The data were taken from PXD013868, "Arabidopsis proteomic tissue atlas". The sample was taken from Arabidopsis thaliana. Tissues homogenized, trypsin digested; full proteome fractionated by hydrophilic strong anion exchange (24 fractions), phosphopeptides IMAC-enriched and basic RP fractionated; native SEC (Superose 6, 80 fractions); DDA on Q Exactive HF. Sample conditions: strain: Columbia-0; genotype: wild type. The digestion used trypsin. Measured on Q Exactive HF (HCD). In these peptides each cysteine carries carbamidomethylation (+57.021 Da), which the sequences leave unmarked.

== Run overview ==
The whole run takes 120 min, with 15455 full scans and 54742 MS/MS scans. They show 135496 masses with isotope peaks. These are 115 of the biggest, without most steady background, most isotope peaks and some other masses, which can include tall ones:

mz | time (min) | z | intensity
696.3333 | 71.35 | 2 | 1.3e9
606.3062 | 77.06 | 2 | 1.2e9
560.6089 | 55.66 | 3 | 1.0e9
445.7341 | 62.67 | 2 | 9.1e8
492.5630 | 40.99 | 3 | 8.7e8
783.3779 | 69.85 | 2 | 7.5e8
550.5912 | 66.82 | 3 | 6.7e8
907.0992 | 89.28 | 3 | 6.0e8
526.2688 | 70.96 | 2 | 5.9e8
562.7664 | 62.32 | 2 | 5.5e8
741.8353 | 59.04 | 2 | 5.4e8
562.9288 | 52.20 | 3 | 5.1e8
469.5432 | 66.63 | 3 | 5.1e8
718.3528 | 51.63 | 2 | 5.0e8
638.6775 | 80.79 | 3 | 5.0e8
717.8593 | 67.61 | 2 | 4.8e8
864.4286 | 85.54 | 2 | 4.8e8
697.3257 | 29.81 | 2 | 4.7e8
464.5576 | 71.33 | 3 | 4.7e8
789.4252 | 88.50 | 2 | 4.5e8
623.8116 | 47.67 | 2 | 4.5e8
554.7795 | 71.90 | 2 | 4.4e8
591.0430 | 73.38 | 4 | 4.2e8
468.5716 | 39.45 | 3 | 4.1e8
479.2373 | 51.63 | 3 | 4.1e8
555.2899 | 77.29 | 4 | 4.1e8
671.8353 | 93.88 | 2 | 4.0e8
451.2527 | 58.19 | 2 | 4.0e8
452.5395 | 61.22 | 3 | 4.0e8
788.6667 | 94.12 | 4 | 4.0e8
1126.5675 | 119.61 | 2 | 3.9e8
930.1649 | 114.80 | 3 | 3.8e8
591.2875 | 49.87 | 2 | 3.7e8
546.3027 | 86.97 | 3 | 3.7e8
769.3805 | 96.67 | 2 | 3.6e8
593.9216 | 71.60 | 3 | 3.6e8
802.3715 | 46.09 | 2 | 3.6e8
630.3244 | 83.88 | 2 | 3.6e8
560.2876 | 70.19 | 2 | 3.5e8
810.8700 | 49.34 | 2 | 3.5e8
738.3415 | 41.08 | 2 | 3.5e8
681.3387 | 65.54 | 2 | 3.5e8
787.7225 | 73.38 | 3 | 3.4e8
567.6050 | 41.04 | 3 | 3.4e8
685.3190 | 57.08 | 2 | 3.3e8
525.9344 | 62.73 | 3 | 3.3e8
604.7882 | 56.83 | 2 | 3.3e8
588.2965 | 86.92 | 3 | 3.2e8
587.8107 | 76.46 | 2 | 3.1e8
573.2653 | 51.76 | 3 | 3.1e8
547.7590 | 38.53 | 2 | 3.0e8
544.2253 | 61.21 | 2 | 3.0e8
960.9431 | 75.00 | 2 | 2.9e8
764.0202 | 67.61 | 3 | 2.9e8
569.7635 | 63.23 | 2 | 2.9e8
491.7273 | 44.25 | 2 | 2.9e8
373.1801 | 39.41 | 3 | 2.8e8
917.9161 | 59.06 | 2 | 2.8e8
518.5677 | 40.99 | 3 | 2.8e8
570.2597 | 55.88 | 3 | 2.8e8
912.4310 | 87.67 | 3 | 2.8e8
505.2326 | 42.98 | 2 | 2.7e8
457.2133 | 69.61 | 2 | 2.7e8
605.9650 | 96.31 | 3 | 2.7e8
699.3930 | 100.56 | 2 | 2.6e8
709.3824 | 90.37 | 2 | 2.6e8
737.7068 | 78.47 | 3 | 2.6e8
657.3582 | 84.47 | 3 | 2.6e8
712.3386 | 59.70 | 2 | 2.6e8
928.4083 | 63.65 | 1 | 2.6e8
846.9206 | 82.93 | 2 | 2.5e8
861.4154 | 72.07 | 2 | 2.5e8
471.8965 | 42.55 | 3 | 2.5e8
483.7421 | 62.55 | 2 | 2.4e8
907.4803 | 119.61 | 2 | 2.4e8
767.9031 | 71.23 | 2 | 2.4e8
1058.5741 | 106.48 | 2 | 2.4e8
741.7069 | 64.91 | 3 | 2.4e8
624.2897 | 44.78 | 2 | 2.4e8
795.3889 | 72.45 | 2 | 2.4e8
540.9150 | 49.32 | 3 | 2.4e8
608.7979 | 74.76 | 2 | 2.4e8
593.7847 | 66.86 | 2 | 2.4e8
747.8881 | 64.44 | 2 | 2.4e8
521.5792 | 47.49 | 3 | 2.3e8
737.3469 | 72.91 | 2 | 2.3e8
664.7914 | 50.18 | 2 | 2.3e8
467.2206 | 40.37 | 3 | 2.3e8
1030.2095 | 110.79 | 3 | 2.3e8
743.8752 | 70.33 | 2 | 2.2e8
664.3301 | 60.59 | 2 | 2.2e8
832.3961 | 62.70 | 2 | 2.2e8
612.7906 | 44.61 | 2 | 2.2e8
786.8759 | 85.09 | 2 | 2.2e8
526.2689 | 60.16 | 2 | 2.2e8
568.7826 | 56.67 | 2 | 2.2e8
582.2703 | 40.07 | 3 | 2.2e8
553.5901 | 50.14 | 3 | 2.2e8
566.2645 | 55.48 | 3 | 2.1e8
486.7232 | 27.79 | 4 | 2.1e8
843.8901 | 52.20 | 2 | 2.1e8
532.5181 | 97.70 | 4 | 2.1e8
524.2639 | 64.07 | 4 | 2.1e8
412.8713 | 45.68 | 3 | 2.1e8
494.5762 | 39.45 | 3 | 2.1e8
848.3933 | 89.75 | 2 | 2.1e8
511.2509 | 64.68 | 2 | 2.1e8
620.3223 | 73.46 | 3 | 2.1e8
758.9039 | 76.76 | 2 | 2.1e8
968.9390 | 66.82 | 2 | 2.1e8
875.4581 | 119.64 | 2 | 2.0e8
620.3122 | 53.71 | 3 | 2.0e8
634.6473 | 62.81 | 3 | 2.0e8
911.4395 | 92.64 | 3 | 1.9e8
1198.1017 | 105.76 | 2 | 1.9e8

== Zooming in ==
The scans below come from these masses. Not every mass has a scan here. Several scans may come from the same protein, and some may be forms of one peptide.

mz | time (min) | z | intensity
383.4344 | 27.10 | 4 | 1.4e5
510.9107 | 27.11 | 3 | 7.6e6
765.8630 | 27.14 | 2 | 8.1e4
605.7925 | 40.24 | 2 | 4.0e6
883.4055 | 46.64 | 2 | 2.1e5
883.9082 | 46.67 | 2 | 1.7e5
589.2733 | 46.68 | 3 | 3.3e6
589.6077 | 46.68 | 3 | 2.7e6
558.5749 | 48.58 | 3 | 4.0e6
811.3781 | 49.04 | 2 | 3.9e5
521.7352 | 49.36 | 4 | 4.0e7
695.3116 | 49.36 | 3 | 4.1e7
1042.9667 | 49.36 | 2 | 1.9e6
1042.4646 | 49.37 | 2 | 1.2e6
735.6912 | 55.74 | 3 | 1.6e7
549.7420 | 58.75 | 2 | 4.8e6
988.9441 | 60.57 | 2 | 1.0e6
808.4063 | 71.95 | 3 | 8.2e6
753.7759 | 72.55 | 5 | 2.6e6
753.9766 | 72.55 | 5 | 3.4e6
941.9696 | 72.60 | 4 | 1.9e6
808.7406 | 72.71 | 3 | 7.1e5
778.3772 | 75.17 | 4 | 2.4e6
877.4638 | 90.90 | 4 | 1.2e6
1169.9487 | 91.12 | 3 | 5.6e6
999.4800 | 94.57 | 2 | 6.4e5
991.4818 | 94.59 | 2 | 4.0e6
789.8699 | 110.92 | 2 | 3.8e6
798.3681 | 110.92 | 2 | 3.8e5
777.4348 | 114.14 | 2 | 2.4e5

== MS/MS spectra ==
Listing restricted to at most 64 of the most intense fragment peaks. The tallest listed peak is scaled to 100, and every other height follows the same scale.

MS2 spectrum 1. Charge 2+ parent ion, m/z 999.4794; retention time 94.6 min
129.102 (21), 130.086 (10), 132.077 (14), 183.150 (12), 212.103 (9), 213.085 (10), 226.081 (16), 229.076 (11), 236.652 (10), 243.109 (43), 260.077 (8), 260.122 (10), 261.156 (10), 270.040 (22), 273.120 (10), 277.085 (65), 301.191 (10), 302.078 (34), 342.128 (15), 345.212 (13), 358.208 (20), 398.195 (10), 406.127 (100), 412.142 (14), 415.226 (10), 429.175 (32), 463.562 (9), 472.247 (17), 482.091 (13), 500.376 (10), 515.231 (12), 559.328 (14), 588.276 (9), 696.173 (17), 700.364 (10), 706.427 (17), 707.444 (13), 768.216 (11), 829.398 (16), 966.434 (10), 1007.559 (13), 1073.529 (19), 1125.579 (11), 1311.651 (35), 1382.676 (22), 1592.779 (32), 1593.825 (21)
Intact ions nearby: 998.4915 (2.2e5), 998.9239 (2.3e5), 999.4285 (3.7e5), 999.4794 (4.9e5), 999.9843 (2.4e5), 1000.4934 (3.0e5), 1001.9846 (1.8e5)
Peptide call: M(ox)EEPIAADSPYVLFSANK
Conf.: good, 90%
Also possible: none in contention
Ions assigned: 406.127 (b3), 277.085 (b2), 1311.651 (y12), 1382.676 (y13), 129.102 (y1-H2O), 342.128 (b3-CH4SO), 1125.579 (y10), 213.085 (b2-CH4SO), 130.086 (y1-NH3), 261.156 (y2), 273.120 (internal SAN)

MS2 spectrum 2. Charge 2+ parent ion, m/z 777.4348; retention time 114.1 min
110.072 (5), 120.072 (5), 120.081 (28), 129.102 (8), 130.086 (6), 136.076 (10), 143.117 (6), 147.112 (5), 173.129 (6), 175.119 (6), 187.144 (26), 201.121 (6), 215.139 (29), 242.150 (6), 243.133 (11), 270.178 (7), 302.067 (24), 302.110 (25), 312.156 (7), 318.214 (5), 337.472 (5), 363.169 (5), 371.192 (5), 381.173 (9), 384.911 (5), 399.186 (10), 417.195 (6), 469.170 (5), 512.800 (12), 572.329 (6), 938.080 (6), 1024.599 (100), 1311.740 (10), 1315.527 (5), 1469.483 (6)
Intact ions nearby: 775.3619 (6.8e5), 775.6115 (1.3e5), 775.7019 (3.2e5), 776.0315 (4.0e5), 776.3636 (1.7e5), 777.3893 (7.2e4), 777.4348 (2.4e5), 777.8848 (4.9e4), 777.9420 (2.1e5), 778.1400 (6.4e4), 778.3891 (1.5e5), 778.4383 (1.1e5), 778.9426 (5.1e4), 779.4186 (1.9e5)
Peptide call: ELSSLPELLFHLR
Conf.: good, 90%
Also possible: none in contention
Ions assigned: 1024.599 (y8), 215.139 (a2), 120.081 (Imm-F), 512.800 (y8++), 243.133 (b2), 1311.740 (y11), 399.186 (b4-H2O), 312.156 (b3-H2O), 175.119 (y1), 201.121 (internal LS), 572.329 (y4), 173.129 (internal LS-CO), 417.195 (b4), 110.072 (Imm-H)

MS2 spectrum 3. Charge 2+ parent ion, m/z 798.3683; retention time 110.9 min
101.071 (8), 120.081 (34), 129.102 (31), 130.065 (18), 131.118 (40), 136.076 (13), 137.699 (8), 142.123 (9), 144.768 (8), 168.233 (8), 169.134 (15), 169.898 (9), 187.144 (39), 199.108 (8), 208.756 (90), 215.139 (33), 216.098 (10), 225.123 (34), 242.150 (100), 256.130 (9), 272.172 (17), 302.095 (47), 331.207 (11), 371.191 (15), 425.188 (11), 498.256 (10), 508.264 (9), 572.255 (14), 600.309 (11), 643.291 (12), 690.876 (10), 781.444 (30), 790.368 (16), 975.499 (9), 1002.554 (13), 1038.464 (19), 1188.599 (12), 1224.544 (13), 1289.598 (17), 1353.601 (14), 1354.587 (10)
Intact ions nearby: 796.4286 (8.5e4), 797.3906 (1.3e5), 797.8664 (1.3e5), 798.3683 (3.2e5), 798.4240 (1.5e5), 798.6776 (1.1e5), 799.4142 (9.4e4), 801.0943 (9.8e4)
Peptide call: LQEDAFTFAFMM(ox)K selected as M+1
Conf.: tentative, 55%
Also possible: LQEDAFTFAFM(ox)MK selected as M+1 - tentative, 45%
Positional isomers that this scan does not fully resolve.
Ions assigned for the first candidate: 242.150 (b2), 120.081 (Imm-F), 225.123 (b2-NH3), 129.102 (y1-H2O), 1038.464 (y8), 790.368 (y6), 371.191 (b3), 1353.601 (y11), 572.255 (y4), 1224.544 (y10), 643.291 (y5), 425.188 (y3), 101.071 (Imm-Q)

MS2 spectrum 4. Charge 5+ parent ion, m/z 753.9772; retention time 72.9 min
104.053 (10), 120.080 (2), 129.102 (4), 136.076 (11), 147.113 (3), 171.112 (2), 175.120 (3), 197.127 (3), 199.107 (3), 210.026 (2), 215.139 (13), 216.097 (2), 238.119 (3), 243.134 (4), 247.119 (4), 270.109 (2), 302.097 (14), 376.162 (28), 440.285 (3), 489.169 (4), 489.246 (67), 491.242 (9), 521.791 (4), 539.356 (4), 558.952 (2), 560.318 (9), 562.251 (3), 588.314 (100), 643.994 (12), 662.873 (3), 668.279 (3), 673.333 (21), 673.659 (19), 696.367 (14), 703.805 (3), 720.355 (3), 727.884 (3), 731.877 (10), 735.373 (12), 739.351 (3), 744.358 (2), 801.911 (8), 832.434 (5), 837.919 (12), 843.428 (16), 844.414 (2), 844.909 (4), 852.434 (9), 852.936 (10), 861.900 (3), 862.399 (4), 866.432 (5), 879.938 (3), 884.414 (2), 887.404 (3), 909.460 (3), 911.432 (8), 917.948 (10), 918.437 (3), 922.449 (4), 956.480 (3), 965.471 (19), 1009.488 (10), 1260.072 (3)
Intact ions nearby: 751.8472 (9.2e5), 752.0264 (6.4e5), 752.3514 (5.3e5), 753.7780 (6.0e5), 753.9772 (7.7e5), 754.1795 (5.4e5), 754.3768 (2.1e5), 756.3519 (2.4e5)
Peptide call: RLITDNKAEPSVYDTMPTGPDAPPEHVILDENTK selected as M+2
Conf.: good, 90%
Also possible: none in contention
Ions assigned: 965.471 (y18++), 843.428 (b15-H2O++), 696.367 (y12++), 837.919 (y15++), 643.994 (y18+++), 136.076 (Imm-Y), 852.936 (b15++ 13C), 104.053 (Imm-M), 731.877 (y13++), 917.948 (b16++), 491.242 (y4), 852.434 (b15++), 801.911 (b14++), 832.434 (y7), 866.432 (y16++), 129.102 (y1-H2O), 562.251 (internal PSVYD), 147.113 (y1), 662.873 (b12++), 956.480 (y18-H2O++), 270.109 (internal GPD), 558.952 (y15+++)

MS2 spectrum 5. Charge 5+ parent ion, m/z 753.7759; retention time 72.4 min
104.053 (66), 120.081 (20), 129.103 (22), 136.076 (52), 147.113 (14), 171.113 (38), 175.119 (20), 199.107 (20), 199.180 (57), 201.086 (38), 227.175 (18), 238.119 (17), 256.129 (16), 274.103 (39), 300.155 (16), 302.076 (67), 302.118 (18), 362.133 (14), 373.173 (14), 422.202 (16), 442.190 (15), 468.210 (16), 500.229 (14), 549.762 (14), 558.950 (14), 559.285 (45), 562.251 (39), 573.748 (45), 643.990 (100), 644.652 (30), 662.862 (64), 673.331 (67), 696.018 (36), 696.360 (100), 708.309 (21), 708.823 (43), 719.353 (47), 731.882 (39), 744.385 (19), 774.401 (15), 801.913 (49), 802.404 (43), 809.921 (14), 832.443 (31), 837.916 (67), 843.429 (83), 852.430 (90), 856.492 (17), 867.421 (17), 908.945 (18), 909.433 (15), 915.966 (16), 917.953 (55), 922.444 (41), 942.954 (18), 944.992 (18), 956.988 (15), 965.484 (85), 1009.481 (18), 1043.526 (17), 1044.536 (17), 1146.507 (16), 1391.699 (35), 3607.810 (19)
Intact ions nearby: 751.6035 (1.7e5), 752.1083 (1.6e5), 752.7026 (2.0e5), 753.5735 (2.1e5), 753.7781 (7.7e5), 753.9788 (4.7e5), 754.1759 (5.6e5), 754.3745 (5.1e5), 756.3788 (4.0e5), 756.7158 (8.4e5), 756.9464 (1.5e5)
Peptide call: RLITDNKAEPSVYDTMPTGPDAPPEHVILDENTK selected as M+1
Conf.: good, 90%
Also possible: none in contention
Ions assigned: 696.360 (y12++), 643.990 (y18+++), 852.430 (b15++), 965.484 (y18++), 843.429 (b15-H2O++), 837.916 (y15++), 104.053 (Imm-M), 662.862 (b12++), 199.180 (internal LI-CO), 917.953 (b16++), 136.076 (Imm-Y), 801.913 (b14++), 719.353 (y6), 559.285 (y15+++ 13C), 731.882 (y13++), 562.251 (internal PSVYD), 171.113 (internal PT-CO), 201.086 (internal AE), 1391.699 (y12), 832.443 (y7), 644.652 (b17+++), 129.103 (y1-H2O), 199.107 (internal PT), 744.385 (b13++), 3607.810 (y33), 908.945 (b16-H2O++), 227.175 (internal LI), 238.119 (internal PTG-H2O), 256.129 (internal PTG), 468.210 (internal PTGPD), 909.433 (b16-NH3++), 558.950 (y15+++), 147.113 (y1)

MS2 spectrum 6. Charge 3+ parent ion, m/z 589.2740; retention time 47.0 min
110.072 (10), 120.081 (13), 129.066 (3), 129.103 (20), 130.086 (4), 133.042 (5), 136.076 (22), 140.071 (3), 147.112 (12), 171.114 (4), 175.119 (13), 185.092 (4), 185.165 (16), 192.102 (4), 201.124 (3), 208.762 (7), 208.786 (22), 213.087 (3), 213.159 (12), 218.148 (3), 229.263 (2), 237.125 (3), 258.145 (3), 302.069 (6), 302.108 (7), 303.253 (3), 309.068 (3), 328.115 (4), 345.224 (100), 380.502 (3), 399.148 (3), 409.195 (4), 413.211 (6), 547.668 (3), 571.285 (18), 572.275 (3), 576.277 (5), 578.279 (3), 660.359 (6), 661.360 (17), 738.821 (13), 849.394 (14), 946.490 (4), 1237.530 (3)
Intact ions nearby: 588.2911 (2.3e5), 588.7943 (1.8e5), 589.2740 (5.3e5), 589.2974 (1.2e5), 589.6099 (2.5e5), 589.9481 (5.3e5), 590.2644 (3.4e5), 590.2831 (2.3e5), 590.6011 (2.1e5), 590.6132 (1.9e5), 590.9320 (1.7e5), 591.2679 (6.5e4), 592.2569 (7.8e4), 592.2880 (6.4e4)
Peptide call: LGTEQSSDVCLYHEK
Conf.: good, 90%
Also possible: none in contention
Ions assigned: 136.076 (Imm-Y), 129.103 (y1-H2O), 849.394 (y6), 738.821 (y12-H2O++), 147.112 (y1), 110.072 (Imm-H), 413.211 (y3), 576.277 (y4), 133.042 (Imm-C(cam)), 130.086 (y1-NH3), 171.114 (b2), 1237.530 (y10), 258.145 (y2-H2O)

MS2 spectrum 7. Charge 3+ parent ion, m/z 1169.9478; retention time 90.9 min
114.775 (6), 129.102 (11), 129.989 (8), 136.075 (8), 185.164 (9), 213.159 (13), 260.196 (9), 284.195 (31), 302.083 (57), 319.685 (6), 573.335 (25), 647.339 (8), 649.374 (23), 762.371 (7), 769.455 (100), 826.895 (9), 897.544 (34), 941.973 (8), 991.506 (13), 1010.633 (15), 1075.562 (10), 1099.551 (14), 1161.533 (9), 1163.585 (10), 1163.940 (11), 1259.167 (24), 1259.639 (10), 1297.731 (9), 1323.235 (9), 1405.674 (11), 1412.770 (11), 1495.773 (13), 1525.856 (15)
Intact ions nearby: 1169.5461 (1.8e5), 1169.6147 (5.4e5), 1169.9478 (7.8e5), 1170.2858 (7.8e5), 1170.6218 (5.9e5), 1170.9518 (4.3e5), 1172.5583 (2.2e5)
Peptide call: LVAYAEDTKGDEIYTVNVIDSEALKPVGQQLK selected as M+1
Conf.: fair, 70%
Also possible: LVAYAEDTKGDEIYTVN(deam)VIDSEALKPVGQQLK - speculative, 15%
Either deamidation, or the instrument picked a heavier isotope.
Ions assigned for the first candidate: 769.455 (y7), 897.544 (y8), 284.195 (b3), 573.335 (y5), 649.374 (y12++), 1010.633 (y9), 1525.856 (y14), 213.159 (b2), 991.506 (b9), 129.102 (y1-H2O), 1163.940 (precursor-NH3+++), 1405.674 (b13), 1412.770 (y13), 185.164 (a2), 826.895 (b15-NH3++), 260.196 (y2), 1297.731 (y12), 647.339 (b6), 136.075 (Imm-Y), 762.371 (b7)

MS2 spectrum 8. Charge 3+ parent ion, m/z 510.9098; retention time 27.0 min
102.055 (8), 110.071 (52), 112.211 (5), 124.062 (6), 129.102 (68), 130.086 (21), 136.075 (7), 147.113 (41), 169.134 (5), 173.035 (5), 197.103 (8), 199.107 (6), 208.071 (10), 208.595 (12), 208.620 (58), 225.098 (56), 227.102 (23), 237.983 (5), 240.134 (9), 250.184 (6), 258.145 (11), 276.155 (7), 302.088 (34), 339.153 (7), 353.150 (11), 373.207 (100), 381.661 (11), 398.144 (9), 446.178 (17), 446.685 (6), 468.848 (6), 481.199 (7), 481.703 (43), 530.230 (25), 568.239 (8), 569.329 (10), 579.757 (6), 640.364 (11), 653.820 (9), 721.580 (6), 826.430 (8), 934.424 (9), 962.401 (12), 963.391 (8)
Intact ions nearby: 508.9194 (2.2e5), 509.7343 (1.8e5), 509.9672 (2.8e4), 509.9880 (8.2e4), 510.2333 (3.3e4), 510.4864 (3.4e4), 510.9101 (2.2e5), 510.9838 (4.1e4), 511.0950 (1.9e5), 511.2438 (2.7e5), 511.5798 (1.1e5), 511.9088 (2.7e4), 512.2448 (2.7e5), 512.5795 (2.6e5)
Peptide call: SHDIDHGEAPVPEK
Conf.: firm, 99%
Also possible: none in contention
Ions assigned: 373.207 (y3), 129.102 (y1-H2O), 225.098 (b2), 110.071 (Imm-H), 481.703 (b9++), 147.113 (y1), 530.230 (b10++), 227.102 (internal PE), 130.086 (y1-NH3), 446.178 (b8++), 962.401 (b9), 258.145 (y2-H2O), 381.661 (b7++), 640.364 (y6), 353.150 (b6++), 569.329 (y5), 653.820 (y12++), 568.239 (b5), 197.103 (a2), 102.055 (Imm-E), 826.430 (y8), 276.155 (y2), 579.757 (b11++), 199.107 (internal PE-CO)

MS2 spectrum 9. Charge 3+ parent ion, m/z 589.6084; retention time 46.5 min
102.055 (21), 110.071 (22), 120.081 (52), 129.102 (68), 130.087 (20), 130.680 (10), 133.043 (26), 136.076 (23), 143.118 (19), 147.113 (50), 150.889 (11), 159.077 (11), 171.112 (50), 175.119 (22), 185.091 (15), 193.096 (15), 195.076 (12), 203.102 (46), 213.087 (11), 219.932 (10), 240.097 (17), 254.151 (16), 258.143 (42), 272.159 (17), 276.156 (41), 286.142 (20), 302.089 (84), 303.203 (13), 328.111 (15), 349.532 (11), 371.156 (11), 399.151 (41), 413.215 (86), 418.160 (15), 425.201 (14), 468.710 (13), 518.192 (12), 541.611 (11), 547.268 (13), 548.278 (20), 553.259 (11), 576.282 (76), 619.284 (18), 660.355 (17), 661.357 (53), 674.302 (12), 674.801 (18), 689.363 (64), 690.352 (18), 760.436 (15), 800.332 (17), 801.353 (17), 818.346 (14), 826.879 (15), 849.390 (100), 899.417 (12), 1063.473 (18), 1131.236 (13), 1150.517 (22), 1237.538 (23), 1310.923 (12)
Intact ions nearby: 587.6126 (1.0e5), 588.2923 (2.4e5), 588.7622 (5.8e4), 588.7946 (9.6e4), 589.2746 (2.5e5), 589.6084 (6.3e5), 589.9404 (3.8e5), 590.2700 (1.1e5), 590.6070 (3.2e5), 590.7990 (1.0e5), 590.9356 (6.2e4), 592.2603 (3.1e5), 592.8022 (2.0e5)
Peptide call: LGTEQSSDVCLYHEK selected as M+1
Conf.: firm, 99%
Also possible: none in contention
Ions assigned: 849.390 (y6), 413.215 (y3), 576.282 (y4), 129.102 (y1-H2O), 689.363 (y5), 171.112 (b2), 147.113 (y1), 258.143 (y2-H2O), 276.156 (y2), 133.043 (Imm-C(cam)), 136.076 (Imm-Y), 1237.538 (y10), 110.071 (Imm-H), 1150.517 (y9), 102.055 (Imm-E), 130.087 (y1-NH3), 143.118 (a2), 1063.473 (y8), 674.801 (y11-NH3++), 619.284 (y10++), 272.159 (b3), 800.332 (b8-H2O), 801.353 (b14-H2O++), 254.151 (b3-H2O), 826.879 (y14++), 425.201 (y6++), 818.346 (b8), 674.302 (y11-H2O++), 899.417 (b9-H2O), 159.077 (internal GT)

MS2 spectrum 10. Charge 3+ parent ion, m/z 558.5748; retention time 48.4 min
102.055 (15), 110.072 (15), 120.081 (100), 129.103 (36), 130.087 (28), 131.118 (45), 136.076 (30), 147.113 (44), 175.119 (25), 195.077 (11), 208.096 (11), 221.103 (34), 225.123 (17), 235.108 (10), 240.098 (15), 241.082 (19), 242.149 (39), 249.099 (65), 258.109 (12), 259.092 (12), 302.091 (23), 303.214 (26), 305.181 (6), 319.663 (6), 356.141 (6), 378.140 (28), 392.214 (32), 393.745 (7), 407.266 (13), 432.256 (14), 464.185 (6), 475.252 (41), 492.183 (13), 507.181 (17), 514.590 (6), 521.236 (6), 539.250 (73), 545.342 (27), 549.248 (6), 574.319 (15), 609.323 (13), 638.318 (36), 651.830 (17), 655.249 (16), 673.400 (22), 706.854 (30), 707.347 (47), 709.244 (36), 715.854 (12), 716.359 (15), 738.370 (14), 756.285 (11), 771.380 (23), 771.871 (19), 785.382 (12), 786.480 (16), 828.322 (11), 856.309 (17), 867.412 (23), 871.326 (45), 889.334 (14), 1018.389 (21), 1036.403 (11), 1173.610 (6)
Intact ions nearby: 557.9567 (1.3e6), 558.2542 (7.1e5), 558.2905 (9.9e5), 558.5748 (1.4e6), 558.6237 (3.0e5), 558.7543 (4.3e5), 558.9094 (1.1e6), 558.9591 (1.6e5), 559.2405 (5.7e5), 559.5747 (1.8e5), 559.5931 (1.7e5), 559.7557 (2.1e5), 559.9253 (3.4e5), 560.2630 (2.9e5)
Peptide call: EENHYTDFVM(ox)SGTK
Conf.: firm, 99%
Also possible: none in contention
Ions assigned: 120.081 (Imm-F), 539.250 (y5), 871.326 (b7-H2O), 147.113 (y1), 475.252 (y5-CH4SO), 638.318 (y6), 129.103 (y1-H2O), 392.214 (y4), 136.076 (Imm-Y), 130.087 (y1-NH3), 1018.389 (b8-H2O), 241.082 (b2-H2O), 655.249 (b5-H2O), 102.055 (a1), 574.319 (y6-CH4SO), 110.072 (Imm-H), 889.334 (b7), 492.183 (b4-H2O), 259.092 (b2), 785.382 (y7), 1036.403 (b8), 521.236 (y5-H2O), 319.663 (y6++), 305.181 (y3)

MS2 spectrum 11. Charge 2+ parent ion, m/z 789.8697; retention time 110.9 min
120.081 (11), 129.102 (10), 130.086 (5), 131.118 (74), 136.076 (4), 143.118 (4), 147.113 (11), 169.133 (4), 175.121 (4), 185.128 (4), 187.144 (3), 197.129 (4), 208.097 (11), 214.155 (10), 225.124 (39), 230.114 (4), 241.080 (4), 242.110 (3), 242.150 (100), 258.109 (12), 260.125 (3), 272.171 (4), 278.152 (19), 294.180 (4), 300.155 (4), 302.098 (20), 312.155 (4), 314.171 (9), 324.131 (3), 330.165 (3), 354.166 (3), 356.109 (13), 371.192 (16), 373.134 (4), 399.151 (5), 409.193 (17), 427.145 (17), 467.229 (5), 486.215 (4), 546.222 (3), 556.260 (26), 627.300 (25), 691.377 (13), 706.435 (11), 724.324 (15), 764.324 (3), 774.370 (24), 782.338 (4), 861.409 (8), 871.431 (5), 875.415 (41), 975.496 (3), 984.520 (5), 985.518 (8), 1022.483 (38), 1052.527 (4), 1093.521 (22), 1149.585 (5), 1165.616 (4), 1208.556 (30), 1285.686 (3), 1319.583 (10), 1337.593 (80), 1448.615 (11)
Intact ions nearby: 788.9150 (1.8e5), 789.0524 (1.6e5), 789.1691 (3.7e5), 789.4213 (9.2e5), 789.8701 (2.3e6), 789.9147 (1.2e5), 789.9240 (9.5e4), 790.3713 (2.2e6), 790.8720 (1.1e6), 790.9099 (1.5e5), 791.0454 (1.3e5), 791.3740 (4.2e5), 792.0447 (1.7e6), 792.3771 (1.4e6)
Peptide call: LQEDAFTFAFMMK
Conf.: firm, 99%
Also possible: none in contention
Ions assigned: 242.150 (b2), 1337.593 (y11), 875.415 (y7), 225.124 (b2-NH3), 1022.483 (y8), 1208.556 (y10), 556.260 (y4), 627.300 (y5), 774.370 (y6), 1093.521 (y9), 278.152 (y2), 409.193 (y3), 371.192 (b3), 724.324 (y12-H2O++), 258.109 (internal QE), 1448.615 (y12-NH3), 147.113 (y1), 120.081 (Imm-F), 214.155 (a2), 1319.583 (y11-H2O), 129.102 (y1-H2O), 130.086 (y1-NH3), 467.229 (internal AFTF), 373.134 (internal QED), 486.215 (b4), 230.114 (internal QE-CO), 354.166 (b3-NH3)
Apparently also in the isolation window: DAHYLTGLLPPVILSQDVQER (3+), giving 175.121 (y1), 324.131 (b3), 861.409 (y7), 871.431 (b8), 984.520 (b9)

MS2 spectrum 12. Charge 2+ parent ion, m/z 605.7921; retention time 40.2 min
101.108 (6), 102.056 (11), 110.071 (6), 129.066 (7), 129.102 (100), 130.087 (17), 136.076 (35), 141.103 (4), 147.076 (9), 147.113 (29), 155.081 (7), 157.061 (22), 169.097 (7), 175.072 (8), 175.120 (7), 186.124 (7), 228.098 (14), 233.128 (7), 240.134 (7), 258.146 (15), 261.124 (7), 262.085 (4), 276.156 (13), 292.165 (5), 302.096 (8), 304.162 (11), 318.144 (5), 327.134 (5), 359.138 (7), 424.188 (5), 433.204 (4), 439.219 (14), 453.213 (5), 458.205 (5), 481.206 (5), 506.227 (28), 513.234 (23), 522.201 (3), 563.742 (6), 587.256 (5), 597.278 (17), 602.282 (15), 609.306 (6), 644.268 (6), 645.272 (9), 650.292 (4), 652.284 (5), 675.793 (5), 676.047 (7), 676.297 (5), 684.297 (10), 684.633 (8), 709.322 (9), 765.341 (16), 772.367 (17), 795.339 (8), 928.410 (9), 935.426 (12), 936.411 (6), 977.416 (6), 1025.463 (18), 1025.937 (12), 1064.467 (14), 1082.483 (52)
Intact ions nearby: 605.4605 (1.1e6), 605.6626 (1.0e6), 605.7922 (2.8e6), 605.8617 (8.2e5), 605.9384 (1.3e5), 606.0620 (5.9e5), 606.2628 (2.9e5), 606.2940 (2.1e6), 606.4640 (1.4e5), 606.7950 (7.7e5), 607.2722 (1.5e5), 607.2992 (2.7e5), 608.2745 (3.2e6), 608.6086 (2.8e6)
Peptide call: KGPYYYYEK
Conf.: firm, 99%
Also possible: none in contention
Ions assigned: 129.102 (y1-H2O), 1082.483 (y8), 136.076 (Imm-Y), 147.113 (y1), 513.234 (y7++), 1025.463 (y7), 130.087 (y1-NH3), 597.278 (precursor-NH3++), 772.367 (b6), 765.341 (y5), 258.146 (y2-H2O), 602.282 (y4), 1064.467 (b8), 439.219 (y3), 276.156 (y2), 935.426 (b7), 102.056 (Imm-E), 928.410 (y6), 233.128 (internal PY-CO), 186.124 (b2), 261.124 (internal PY), 169.097 (b2-NH3), 155.081 (internal GP), 609.306 (b5), 101.108 (a1), 424.188 (internal PYY), 318.144 (internal GPY), 481.206 (internal GPYY), 327.134 (internal YY)

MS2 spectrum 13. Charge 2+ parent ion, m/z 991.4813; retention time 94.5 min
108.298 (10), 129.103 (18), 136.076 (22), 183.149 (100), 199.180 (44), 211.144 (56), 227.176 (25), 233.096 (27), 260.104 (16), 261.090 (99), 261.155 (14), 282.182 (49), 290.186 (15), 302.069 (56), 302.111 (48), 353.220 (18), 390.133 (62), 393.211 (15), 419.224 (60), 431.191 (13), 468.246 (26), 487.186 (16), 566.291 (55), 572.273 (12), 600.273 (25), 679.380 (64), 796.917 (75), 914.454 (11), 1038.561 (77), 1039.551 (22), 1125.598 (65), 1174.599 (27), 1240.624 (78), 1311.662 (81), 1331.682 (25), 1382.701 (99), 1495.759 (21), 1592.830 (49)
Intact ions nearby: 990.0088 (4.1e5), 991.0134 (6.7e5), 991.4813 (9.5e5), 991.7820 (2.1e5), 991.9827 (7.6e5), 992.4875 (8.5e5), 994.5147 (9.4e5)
Against scan 1, this peptide measures about 16.00 Da lighter. The peaks in common include that scan's y2, y10, y12 and y13. Moved by the same mass: scan 1's b2 to 261.090, b3 to 390.133.
Peptide call: MEEPIAADSPYVLFSANK
Conf.: firm, 99%
Also possible: none in contention
Ions assigned: 183.149 (internal PI-CO), 1382.701 (y13), 261.090 (b2), 1311.662 (y12), 1240.624 (y11), 1038.561 (y9), 796.917 (y15++), 1125.598 (y10), 679.380 (y6), 390.133 (b3), 419.224 (y4), 211.144 (internal PI), 566.291 (y5), 282.182 (internal PIA), 1592.830 (y15), 233.096 (a2), 468.246 (internal PIAAD), 600.273 (b5), 136.076 (Imm-Y), 1495.759 (y14), 129.103 (y1-H2O), 353.220 (internal PIAA), 487.186 (b4), 261.155 (y2), 572.273 (a5)

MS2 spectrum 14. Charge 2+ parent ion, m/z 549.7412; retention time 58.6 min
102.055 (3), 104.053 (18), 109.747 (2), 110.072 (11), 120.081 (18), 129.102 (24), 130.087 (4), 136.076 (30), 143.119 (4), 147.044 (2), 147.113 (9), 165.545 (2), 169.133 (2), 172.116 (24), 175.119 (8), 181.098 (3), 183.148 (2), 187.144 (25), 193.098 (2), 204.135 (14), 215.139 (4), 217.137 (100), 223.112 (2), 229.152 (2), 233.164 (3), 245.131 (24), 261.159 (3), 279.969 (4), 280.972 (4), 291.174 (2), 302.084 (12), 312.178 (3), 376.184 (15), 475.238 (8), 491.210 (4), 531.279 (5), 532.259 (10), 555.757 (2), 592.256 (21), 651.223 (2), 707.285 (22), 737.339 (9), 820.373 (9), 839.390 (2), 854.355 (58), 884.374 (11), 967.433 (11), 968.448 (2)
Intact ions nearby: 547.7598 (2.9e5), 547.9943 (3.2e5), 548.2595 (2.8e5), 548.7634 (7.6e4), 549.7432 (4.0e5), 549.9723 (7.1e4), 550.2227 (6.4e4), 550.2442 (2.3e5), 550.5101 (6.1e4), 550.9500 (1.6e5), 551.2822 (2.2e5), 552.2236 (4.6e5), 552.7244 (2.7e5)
Peptide call: MLFDTDGDGK
Conf.: firm, 99%
Also possible: none in contention
Ions assigned: 217.137 (a2), 854.355 (y8), 245.131 (b2), 129.102 (y1-H2O), 707.285 (y7), 592.256 (y6), 120.081 (Imm-F), 104.053 (Imm-M), 376.184 (y4), 204.135 (y2), 967.433 (y9), 147.113 (y1), 130.087 (y1-NH3), 491.210 (y5), 233.164 (internal LF-CO), 261.159 (internal LF)

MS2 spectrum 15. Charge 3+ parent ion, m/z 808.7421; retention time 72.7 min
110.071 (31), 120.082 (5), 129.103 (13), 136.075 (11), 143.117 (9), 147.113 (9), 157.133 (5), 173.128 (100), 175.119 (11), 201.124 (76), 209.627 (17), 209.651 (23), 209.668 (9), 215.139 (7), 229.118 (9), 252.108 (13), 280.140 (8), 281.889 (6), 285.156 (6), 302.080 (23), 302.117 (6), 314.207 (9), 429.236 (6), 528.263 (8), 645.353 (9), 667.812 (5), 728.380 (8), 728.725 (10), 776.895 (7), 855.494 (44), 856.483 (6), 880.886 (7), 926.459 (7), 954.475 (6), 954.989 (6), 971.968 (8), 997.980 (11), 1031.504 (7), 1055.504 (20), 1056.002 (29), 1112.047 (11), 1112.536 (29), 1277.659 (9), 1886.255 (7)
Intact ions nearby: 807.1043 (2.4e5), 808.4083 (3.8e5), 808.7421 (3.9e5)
Peptide call: SLLDSGETTEIITTDKNEETVK selected as M+1
Conf.: good, 90%
Also possible: none in contention
Ions assigned: 173.128 (a2), 201.124 (b2), 1056.002 (y19++ 13C), 1055.504 (y19++), 129.103 (y1-H2O), 1112.047 (y20++), 1277.659 (y11), 314.207 (b3), 147.113 (y1), 954.475 (y17++), 429.236 (b4)

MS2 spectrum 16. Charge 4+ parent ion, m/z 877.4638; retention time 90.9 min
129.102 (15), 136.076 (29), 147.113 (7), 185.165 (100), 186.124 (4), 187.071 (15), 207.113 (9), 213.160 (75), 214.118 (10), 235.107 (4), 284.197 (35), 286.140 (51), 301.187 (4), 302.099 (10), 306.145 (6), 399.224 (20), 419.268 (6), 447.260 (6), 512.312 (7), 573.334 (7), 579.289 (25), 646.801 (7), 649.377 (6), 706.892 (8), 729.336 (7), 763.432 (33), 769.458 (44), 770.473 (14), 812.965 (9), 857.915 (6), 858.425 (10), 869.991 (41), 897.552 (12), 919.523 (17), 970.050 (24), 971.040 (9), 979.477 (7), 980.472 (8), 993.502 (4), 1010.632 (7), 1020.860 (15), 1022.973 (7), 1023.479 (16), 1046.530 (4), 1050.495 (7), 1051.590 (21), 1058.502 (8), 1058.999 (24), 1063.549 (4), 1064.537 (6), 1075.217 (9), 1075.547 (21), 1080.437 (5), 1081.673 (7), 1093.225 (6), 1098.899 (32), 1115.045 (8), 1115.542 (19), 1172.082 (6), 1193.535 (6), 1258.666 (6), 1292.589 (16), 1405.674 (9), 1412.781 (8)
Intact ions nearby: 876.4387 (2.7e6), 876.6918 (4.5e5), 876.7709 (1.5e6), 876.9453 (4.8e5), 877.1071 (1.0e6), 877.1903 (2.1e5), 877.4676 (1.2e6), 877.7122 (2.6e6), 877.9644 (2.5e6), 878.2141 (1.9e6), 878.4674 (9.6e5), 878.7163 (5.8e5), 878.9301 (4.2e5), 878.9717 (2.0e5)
Peptide call: LVAYAEDTKGDEIYTVNVIDSEALKPVGQQLK
Conf.: firm, 99%
Also possible: none in contention
Ions assigned: 185.165 (a2), 213.160 (b2), 769.458 (y7), 869.991 (y16++), 284.197 (b3), 763.432 (y14++), 1098.899 (y30+++), 136.076 (Imm-Y), 970.050 (y18++), 1051.590 (y19++), 1075.547 (y29+++ 13C), 919.523 (y17++), 1292.589 (b12), 129.102 (y1-H2O), 1020.860 (y28+++), 897.552 (y8), 214.118 (internal VN), 302.099 (internal GDE), 207.113 (internal AY-CO), 1405.674 (b13), 1075.217 (y29+++), 812.965 (y15++), 1412.781 (y13), 706.892 (y13++), 1081.673 (y10), 1010.632 (y9), 573.334 (y5), 646.801 (b12++), 147.113 (y1), 649.377 (y12++), 447.260 (b4), 1258.666 (y23++), 419.268 (a4), 306.145 (internal AYA), 186.124 (internal KG), 235.107 (internal AY)

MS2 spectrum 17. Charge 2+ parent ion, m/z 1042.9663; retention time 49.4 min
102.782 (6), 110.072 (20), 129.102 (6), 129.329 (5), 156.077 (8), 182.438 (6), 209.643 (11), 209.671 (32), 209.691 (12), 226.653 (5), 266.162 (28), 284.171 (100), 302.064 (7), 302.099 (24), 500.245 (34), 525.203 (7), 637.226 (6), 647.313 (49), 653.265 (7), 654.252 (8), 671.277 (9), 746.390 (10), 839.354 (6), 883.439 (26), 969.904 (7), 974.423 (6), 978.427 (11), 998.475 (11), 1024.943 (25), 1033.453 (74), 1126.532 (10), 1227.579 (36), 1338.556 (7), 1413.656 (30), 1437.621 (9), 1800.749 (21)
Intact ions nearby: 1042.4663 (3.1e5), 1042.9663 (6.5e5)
Peptide call: EGNQNQWTQDHVFTDHK selected as M+1
Conf.: firm, 99%
Also possible: none in contention
Ions assigned: 284.171 (y2), 1033.453 (precursor-H2O++), 647.313 (y5), 1227.579 (y10), 500.245 (y4), 1413.656 (y11), 266.162 (y2-H2O), 883.439 (y7), 1800.749 (b15), 110.072 (Imm-H), 998.475 (y8), 1126.532 (y9), 746.390 (y6), 671.277 (b6), 1437.621 (b12), 654.252 (b6-NH3), 525.203 (b5-H2O), 1338.556 (b11), 653.265 (b6-H2O), 129.102 (y1-H2O), 839.354 (b7-H2O)

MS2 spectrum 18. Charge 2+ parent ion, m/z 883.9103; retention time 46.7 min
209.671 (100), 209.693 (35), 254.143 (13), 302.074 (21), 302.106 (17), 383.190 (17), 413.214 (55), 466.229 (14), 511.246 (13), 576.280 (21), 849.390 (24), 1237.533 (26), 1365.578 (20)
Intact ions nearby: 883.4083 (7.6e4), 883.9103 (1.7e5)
Peptide call: LGTEQSSDVCLYHEK selected as M+1
Conf.: good, 90%
Also possible: none in contention
Ions assigned: 413.214 (y3), 1237.533 (y10), 849.390 (y6), 576.280 (y4), 383.190 (b4-H2O), 466.229 (y7-NH3++), 511.246 (b5-H2O)

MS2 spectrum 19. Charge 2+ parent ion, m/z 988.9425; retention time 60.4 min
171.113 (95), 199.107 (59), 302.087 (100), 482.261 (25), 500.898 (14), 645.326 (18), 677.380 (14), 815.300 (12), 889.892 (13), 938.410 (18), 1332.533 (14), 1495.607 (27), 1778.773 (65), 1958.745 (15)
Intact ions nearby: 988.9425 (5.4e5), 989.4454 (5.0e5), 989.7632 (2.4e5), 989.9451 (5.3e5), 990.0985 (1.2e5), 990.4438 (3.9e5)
Peptide call: TPPSVYDYDM(ox)DSGTSVVK
Conf.: good, 90%
Also possible: none in contention
Ions assigned: 171.113 (a2), 1778.773 (y16), 199.107 (b2), 1495.607 (y13), 482.261 (b5), 645.326 (b6), 938.410 (y17++), 677.380 (y7), 889.892 (y16++)

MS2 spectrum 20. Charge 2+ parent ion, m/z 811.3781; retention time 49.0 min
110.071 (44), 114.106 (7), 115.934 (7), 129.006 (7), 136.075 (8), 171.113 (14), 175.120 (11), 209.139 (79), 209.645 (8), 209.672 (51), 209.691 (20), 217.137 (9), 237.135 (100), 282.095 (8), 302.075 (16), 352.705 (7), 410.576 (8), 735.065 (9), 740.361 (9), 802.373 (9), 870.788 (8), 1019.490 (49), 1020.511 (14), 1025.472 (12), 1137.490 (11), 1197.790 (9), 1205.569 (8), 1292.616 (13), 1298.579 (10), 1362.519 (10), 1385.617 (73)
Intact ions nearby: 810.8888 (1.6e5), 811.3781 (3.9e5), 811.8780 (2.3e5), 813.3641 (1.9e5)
Peptide call: HVSSADAVDSDLSYR
Conf.: good, 90%
Also possible: none in contention
Ions assigned: 237.135 (b2), 209.139 (a2), 1385.617 (y13), 110.071 (Imm-H), 171.113 (internal AV), 1025.472 (y9), 175.120 (y1), 1298.579 (y12), 802.373 (precursor-H2O++), 740.361 (y6), 136.075 (Imm-Y)

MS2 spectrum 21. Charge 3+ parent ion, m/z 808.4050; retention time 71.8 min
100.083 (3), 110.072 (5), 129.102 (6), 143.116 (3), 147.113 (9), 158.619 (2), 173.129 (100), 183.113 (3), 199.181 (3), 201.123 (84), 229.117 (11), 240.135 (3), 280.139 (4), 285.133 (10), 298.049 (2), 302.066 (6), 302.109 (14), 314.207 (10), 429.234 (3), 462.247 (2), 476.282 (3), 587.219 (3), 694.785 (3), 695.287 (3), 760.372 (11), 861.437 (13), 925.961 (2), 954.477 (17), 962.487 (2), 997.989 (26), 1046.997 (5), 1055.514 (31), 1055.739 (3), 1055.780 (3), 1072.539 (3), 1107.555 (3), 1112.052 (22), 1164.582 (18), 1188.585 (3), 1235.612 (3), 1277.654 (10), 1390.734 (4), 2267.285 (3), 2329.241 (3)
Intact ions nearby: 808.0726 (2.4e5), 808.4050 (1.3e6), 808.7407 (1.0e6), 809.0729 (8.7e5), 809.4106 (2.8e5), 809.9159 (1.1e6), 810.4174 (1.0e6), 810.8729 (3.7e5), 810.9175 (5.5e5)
Peptide call: SLLDSGETTEIITTDKNEETVK
Conf.: firm, 99%
Also possible: none in contention
Ions assigned: 173.129 (a2), 201.123 (b2), 1055.514 (y19++), 997.989 (y18++), 1112.052 (y20++), 1164.582 (y10), 954.477 (y17++), 861.437 (y15++), 229.117 (internal LD), 314.207 (b3), 1277.654 (y11), 147.113 (y1), 129.102 (y1-H2O), 1046.997 (y19-NH3++), 1390.734 (y12), 429.234 (b4), 183.113 (b2-H2O), 962.487 (y8), 925.961 (y16++)

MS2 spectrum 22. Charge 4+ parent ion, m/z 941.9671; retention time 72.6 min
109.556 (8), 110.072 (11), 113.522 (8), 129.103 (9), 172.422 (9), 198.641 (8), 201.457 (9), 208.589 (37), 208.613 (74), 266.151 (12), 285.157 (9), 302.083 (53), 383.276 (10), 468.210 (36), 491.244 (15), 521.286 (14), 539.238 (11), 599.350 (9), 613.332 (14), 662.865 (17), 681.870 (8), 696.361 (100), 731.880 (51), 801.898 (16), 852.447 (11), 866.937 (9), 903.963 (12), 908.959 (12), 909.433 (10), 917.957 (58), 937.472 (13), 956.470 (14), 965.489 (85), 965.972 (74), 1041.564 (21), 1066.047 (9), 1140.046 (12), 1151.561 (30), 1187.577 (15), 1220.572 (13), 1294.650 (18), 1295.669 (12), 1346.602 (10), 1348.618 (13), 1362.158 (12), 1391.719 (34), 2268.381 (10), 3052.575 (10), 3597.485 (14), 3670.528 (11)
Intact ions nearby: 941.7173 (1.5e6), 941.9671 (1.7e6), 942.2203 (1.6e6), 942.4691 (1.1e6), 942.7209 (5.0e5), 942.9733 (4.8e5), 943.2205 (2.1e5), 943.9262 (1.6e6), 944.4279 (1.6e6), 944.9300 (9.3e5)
Peptide call: RLITDNKAEPSVYDTMPTGPDAPPEHVILDENTK selected as M+1
Conf.: good, 90%
Also possible: none in contention
Ions assigned: 696.361 (y12++), 965.489 (y18++), 917.957 (b16++), 731.880 (y13++), 468.210 (internal PTGPD), 1391.719 (y12), 1151.561 (b21++), 1041.564 (b9), 1294.650 (y11), 662.865 (b12++), 801.898 (b14++), 491.244 (y4), 956.470 (y18-H2O++), 521.286 (b9++), 613.332 (b11++), 937.472 (precursor-NH3++++), 1220.572 (y22++), 1362.158 (y25++), 266.151 (internal APP), 908.959 (b16-H2O++), 852.447 (b15++), 110.072 (Imm-H), 909.433 (b16-NH3++), 383.276 (b3), 599.350 (b5), 129.103 (y1-H2O)

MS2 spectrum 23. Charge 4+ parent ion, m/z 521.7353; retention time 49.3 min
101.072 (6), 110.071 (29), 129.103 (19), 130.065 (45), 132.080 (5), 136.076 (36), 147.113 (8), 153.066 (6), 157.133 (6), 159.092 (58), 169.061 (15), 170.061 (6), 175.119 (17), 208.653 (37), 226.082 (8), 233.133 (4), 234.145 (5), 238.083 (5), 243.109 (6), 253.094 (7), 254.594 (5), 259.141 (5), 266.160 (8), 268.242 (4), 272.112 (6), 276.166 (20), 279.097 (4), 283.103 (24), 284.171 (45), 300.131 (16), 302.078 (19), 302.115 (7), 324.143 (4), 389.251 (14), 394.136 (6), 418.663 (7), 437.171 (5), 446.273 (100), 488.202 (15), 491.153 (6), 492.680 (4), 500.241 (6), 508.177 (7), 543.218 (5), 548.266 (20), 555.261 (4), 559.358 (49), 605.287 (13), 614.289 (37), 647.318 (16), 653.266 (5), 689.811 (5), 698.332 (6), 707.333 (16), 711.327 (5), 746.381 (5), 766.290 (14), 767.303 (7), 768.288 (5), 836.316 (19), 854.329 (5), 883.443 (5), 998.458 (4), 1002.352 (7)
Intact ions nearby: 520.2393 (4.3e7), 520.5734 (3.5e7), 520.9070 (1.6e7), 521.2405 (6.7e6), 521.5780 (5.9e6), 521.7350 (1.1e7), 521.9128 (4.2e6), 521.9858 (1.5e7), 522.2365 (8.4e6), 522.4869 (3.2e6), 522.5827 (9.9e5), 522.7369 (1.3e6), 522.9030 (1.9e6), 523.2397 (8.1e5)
Peptide call: EGNQNQWTQDHVFTDHK
Conf.: firm, 99%
Also possible: none in contention
Ions assigned: 159.092 (Imm-W), 284.171 (y2), 614.289 (y10++), 110.071 (Imm-H), 283.103 (b3-H2O), 129.103 (y1-H2O), 300.131 (internal GNQ), 707.333 (y11++), 647.318 (y5), 169.061 (b2-H2O), 605.287 (y10-H2O++), 266.160 (y2-H2O), 147.113 (y1), 698.332 (y11-H2O++), 500.241 (y4), 101.072 (Imm-Q), 883.443 (y7), 653.266 (b6-H2O), 543.218 (b5), 746.381 (y6), 998.458 (y8), 555.261 (y9-NH3++)
Apparently also in the isolation window: KDEDYDSM(ox)LGITR (3+), giving 175.119 (y1), 276.166 (y2), 389.251 (y3), 446.273 (y4), 559.358 (y5), 766.290 (b6)

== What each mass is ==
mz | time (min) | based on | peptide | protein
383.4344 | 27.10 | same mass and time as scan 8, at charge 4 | SHDIDHGEAPVPEK | Uncharacterized protein T18D12_80 (Q9M239)
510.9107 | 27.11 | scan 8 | SHDIDHGEAPVPEK | Uncharacterized protein T18D12_80 (Q9M239)
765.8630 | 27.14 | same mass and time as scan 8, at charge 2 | SHDIDHGEAPVPEK | Uncharacterized protein T18D12_80 (Q9M239)
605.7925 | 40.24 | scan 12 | KGPYYYYEK | Prolyl endopeptidase (A0A5S9WNP3)
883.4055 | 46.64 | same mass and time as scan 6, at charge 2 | LGTEQSSDVCLYHEK | Prolyl endopeptidase (A0A5S9WNP3)
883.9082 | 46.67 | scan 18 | LGTEQSSDVCLYHEK selected as M+1 | Prolyl endopeptidase (A0A5S9WNP3)
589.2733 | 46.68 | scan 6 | LGTEQSSDVCLYHEK | Prolyl endopeptidase (A0A5S9WNP3)
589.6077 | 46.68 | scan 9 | LGTEQSSDVCLYHEK selected as M+1 | Prolyl endopeptidase (A0A5S9WNP3)
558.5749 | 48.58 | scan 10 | EENHYTDFVM(ox)SGTK | Prolyl endopeptidase (A0A5S9WNP3)
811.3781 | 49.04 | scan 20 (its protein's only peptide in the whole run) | HVSSADAVDSDLSYR | TRAPPC13 (rests on one peptide)
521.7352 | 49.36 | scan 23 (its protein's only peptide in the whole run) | EGNQNQWTQDHVFTDHK | SEC13B (rests on one peptide)
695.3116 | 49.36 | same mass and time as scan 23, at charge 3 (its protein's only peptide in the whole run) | EGNQNQWTQDHVFTDHK | SEC13B (rests on one peptide)
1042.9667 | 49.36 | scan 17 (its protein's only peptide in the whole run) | EGNQNQWTQDHVFTDHK selected as M+1 | SEC13B (rests on one peptide)
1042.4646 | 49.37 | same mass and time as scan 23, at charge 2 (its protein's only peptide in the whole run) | EGNQNQWTQDHVFTDHK | SEC13B (rests on one peptide)
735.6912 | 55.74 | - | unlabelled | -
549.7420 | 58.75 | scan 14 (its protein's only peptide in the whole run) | MLFDTDGDGK | CML13 (or a close relative) (rests on one peptide)
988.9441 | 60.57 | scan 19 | TPPSVYDYDM(ox)DSGTSVVK | Prolyl endopeptidase (A0A5S9WNP3)
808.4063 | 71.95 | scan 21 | SLLDSGETTEIITTDKNEETVK | Uncharacterized protein T18D12_80 (Q9M239)
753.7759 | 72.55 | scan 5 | RLITDNKAEPSVYDTMPTGPDAPPEHVILDENTK selected as M+1 | Prolyl endopeptidase (A0A5S9WNP3)
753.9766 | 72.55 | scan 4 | RLITDNKAEPSVYDTMPTGPDAPPEHVILDENTK selected as M+2 | Prolyl endopeptidase (A0A5S9WNP3)
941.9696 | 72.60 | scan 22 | RLITDNKAEPSVYDTMPTGPDAPPEHVILDENTK selected as M+1 | Prolyl endopeptidase (A0A5S9WNP3)
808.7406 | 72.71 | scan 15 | SLLDSGETTEIITTDKNEETVK selected as M+1 | Uncharacterized protein T18D12_80 (Q9M239)
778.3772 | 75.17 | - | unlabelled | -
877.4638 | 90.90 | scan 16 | LVAYAEDTKGDEIYTVNVIDSEALKPVGQQLK | Prolyl endopeptidase (A0A5S9WNP3)
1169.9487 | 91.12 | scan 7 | LVAYAEDTKGDEIYTVNVIDSEALKPVGQQLK selected as M+1 (uncertain) | Prolyl endopeptidase (A0A5S9WNP3)
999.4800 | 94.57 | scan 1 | M(ox)EEPIAADSPYVLFSANK | SEC23A
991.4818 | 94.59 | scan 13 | MEEPIAADSPYVLFSANK | SEC23A
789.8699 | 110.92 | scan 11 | LQEDAFTFAFMMK | Prolyl endopeptidase (A0A5S9WNP3)
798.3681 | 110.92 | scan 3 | LQEDAFTFAFMM(ox)K selected as M+1 (site uncertain) | Prolyl endopeptidase (A0A5S9WNP3)
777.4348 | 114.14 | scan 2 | ELSSLPELLFHLR | SEC23A

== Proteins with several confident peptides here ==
- Scans 1, 2 and 13: 2 peptides of Protein transport protein SEC23 A (SEC23A, Q84WV4). These scans cover residues 148-165 and 685-697 of its 880 residues.
- Scans 3, 4, 5, 6, 7, 9, 10, 11, 12, 16, 18, 19 and 22: 7 peptides of Prolyl endopeptidase (C24_LOCUS4033, A0A5S9WNP3). These scans cover residues 134-147, 172-180, 193-226, 246-277, 310-324, 496-513 and 776-788 of its 797 residues.
- Scans 8, 15 and 21: 2 peptides of Uncharacterized protein T18D12_80 (T18D12_80, Q9M239). These scans cover residues 4-25 and 33-46 of its 421 residues.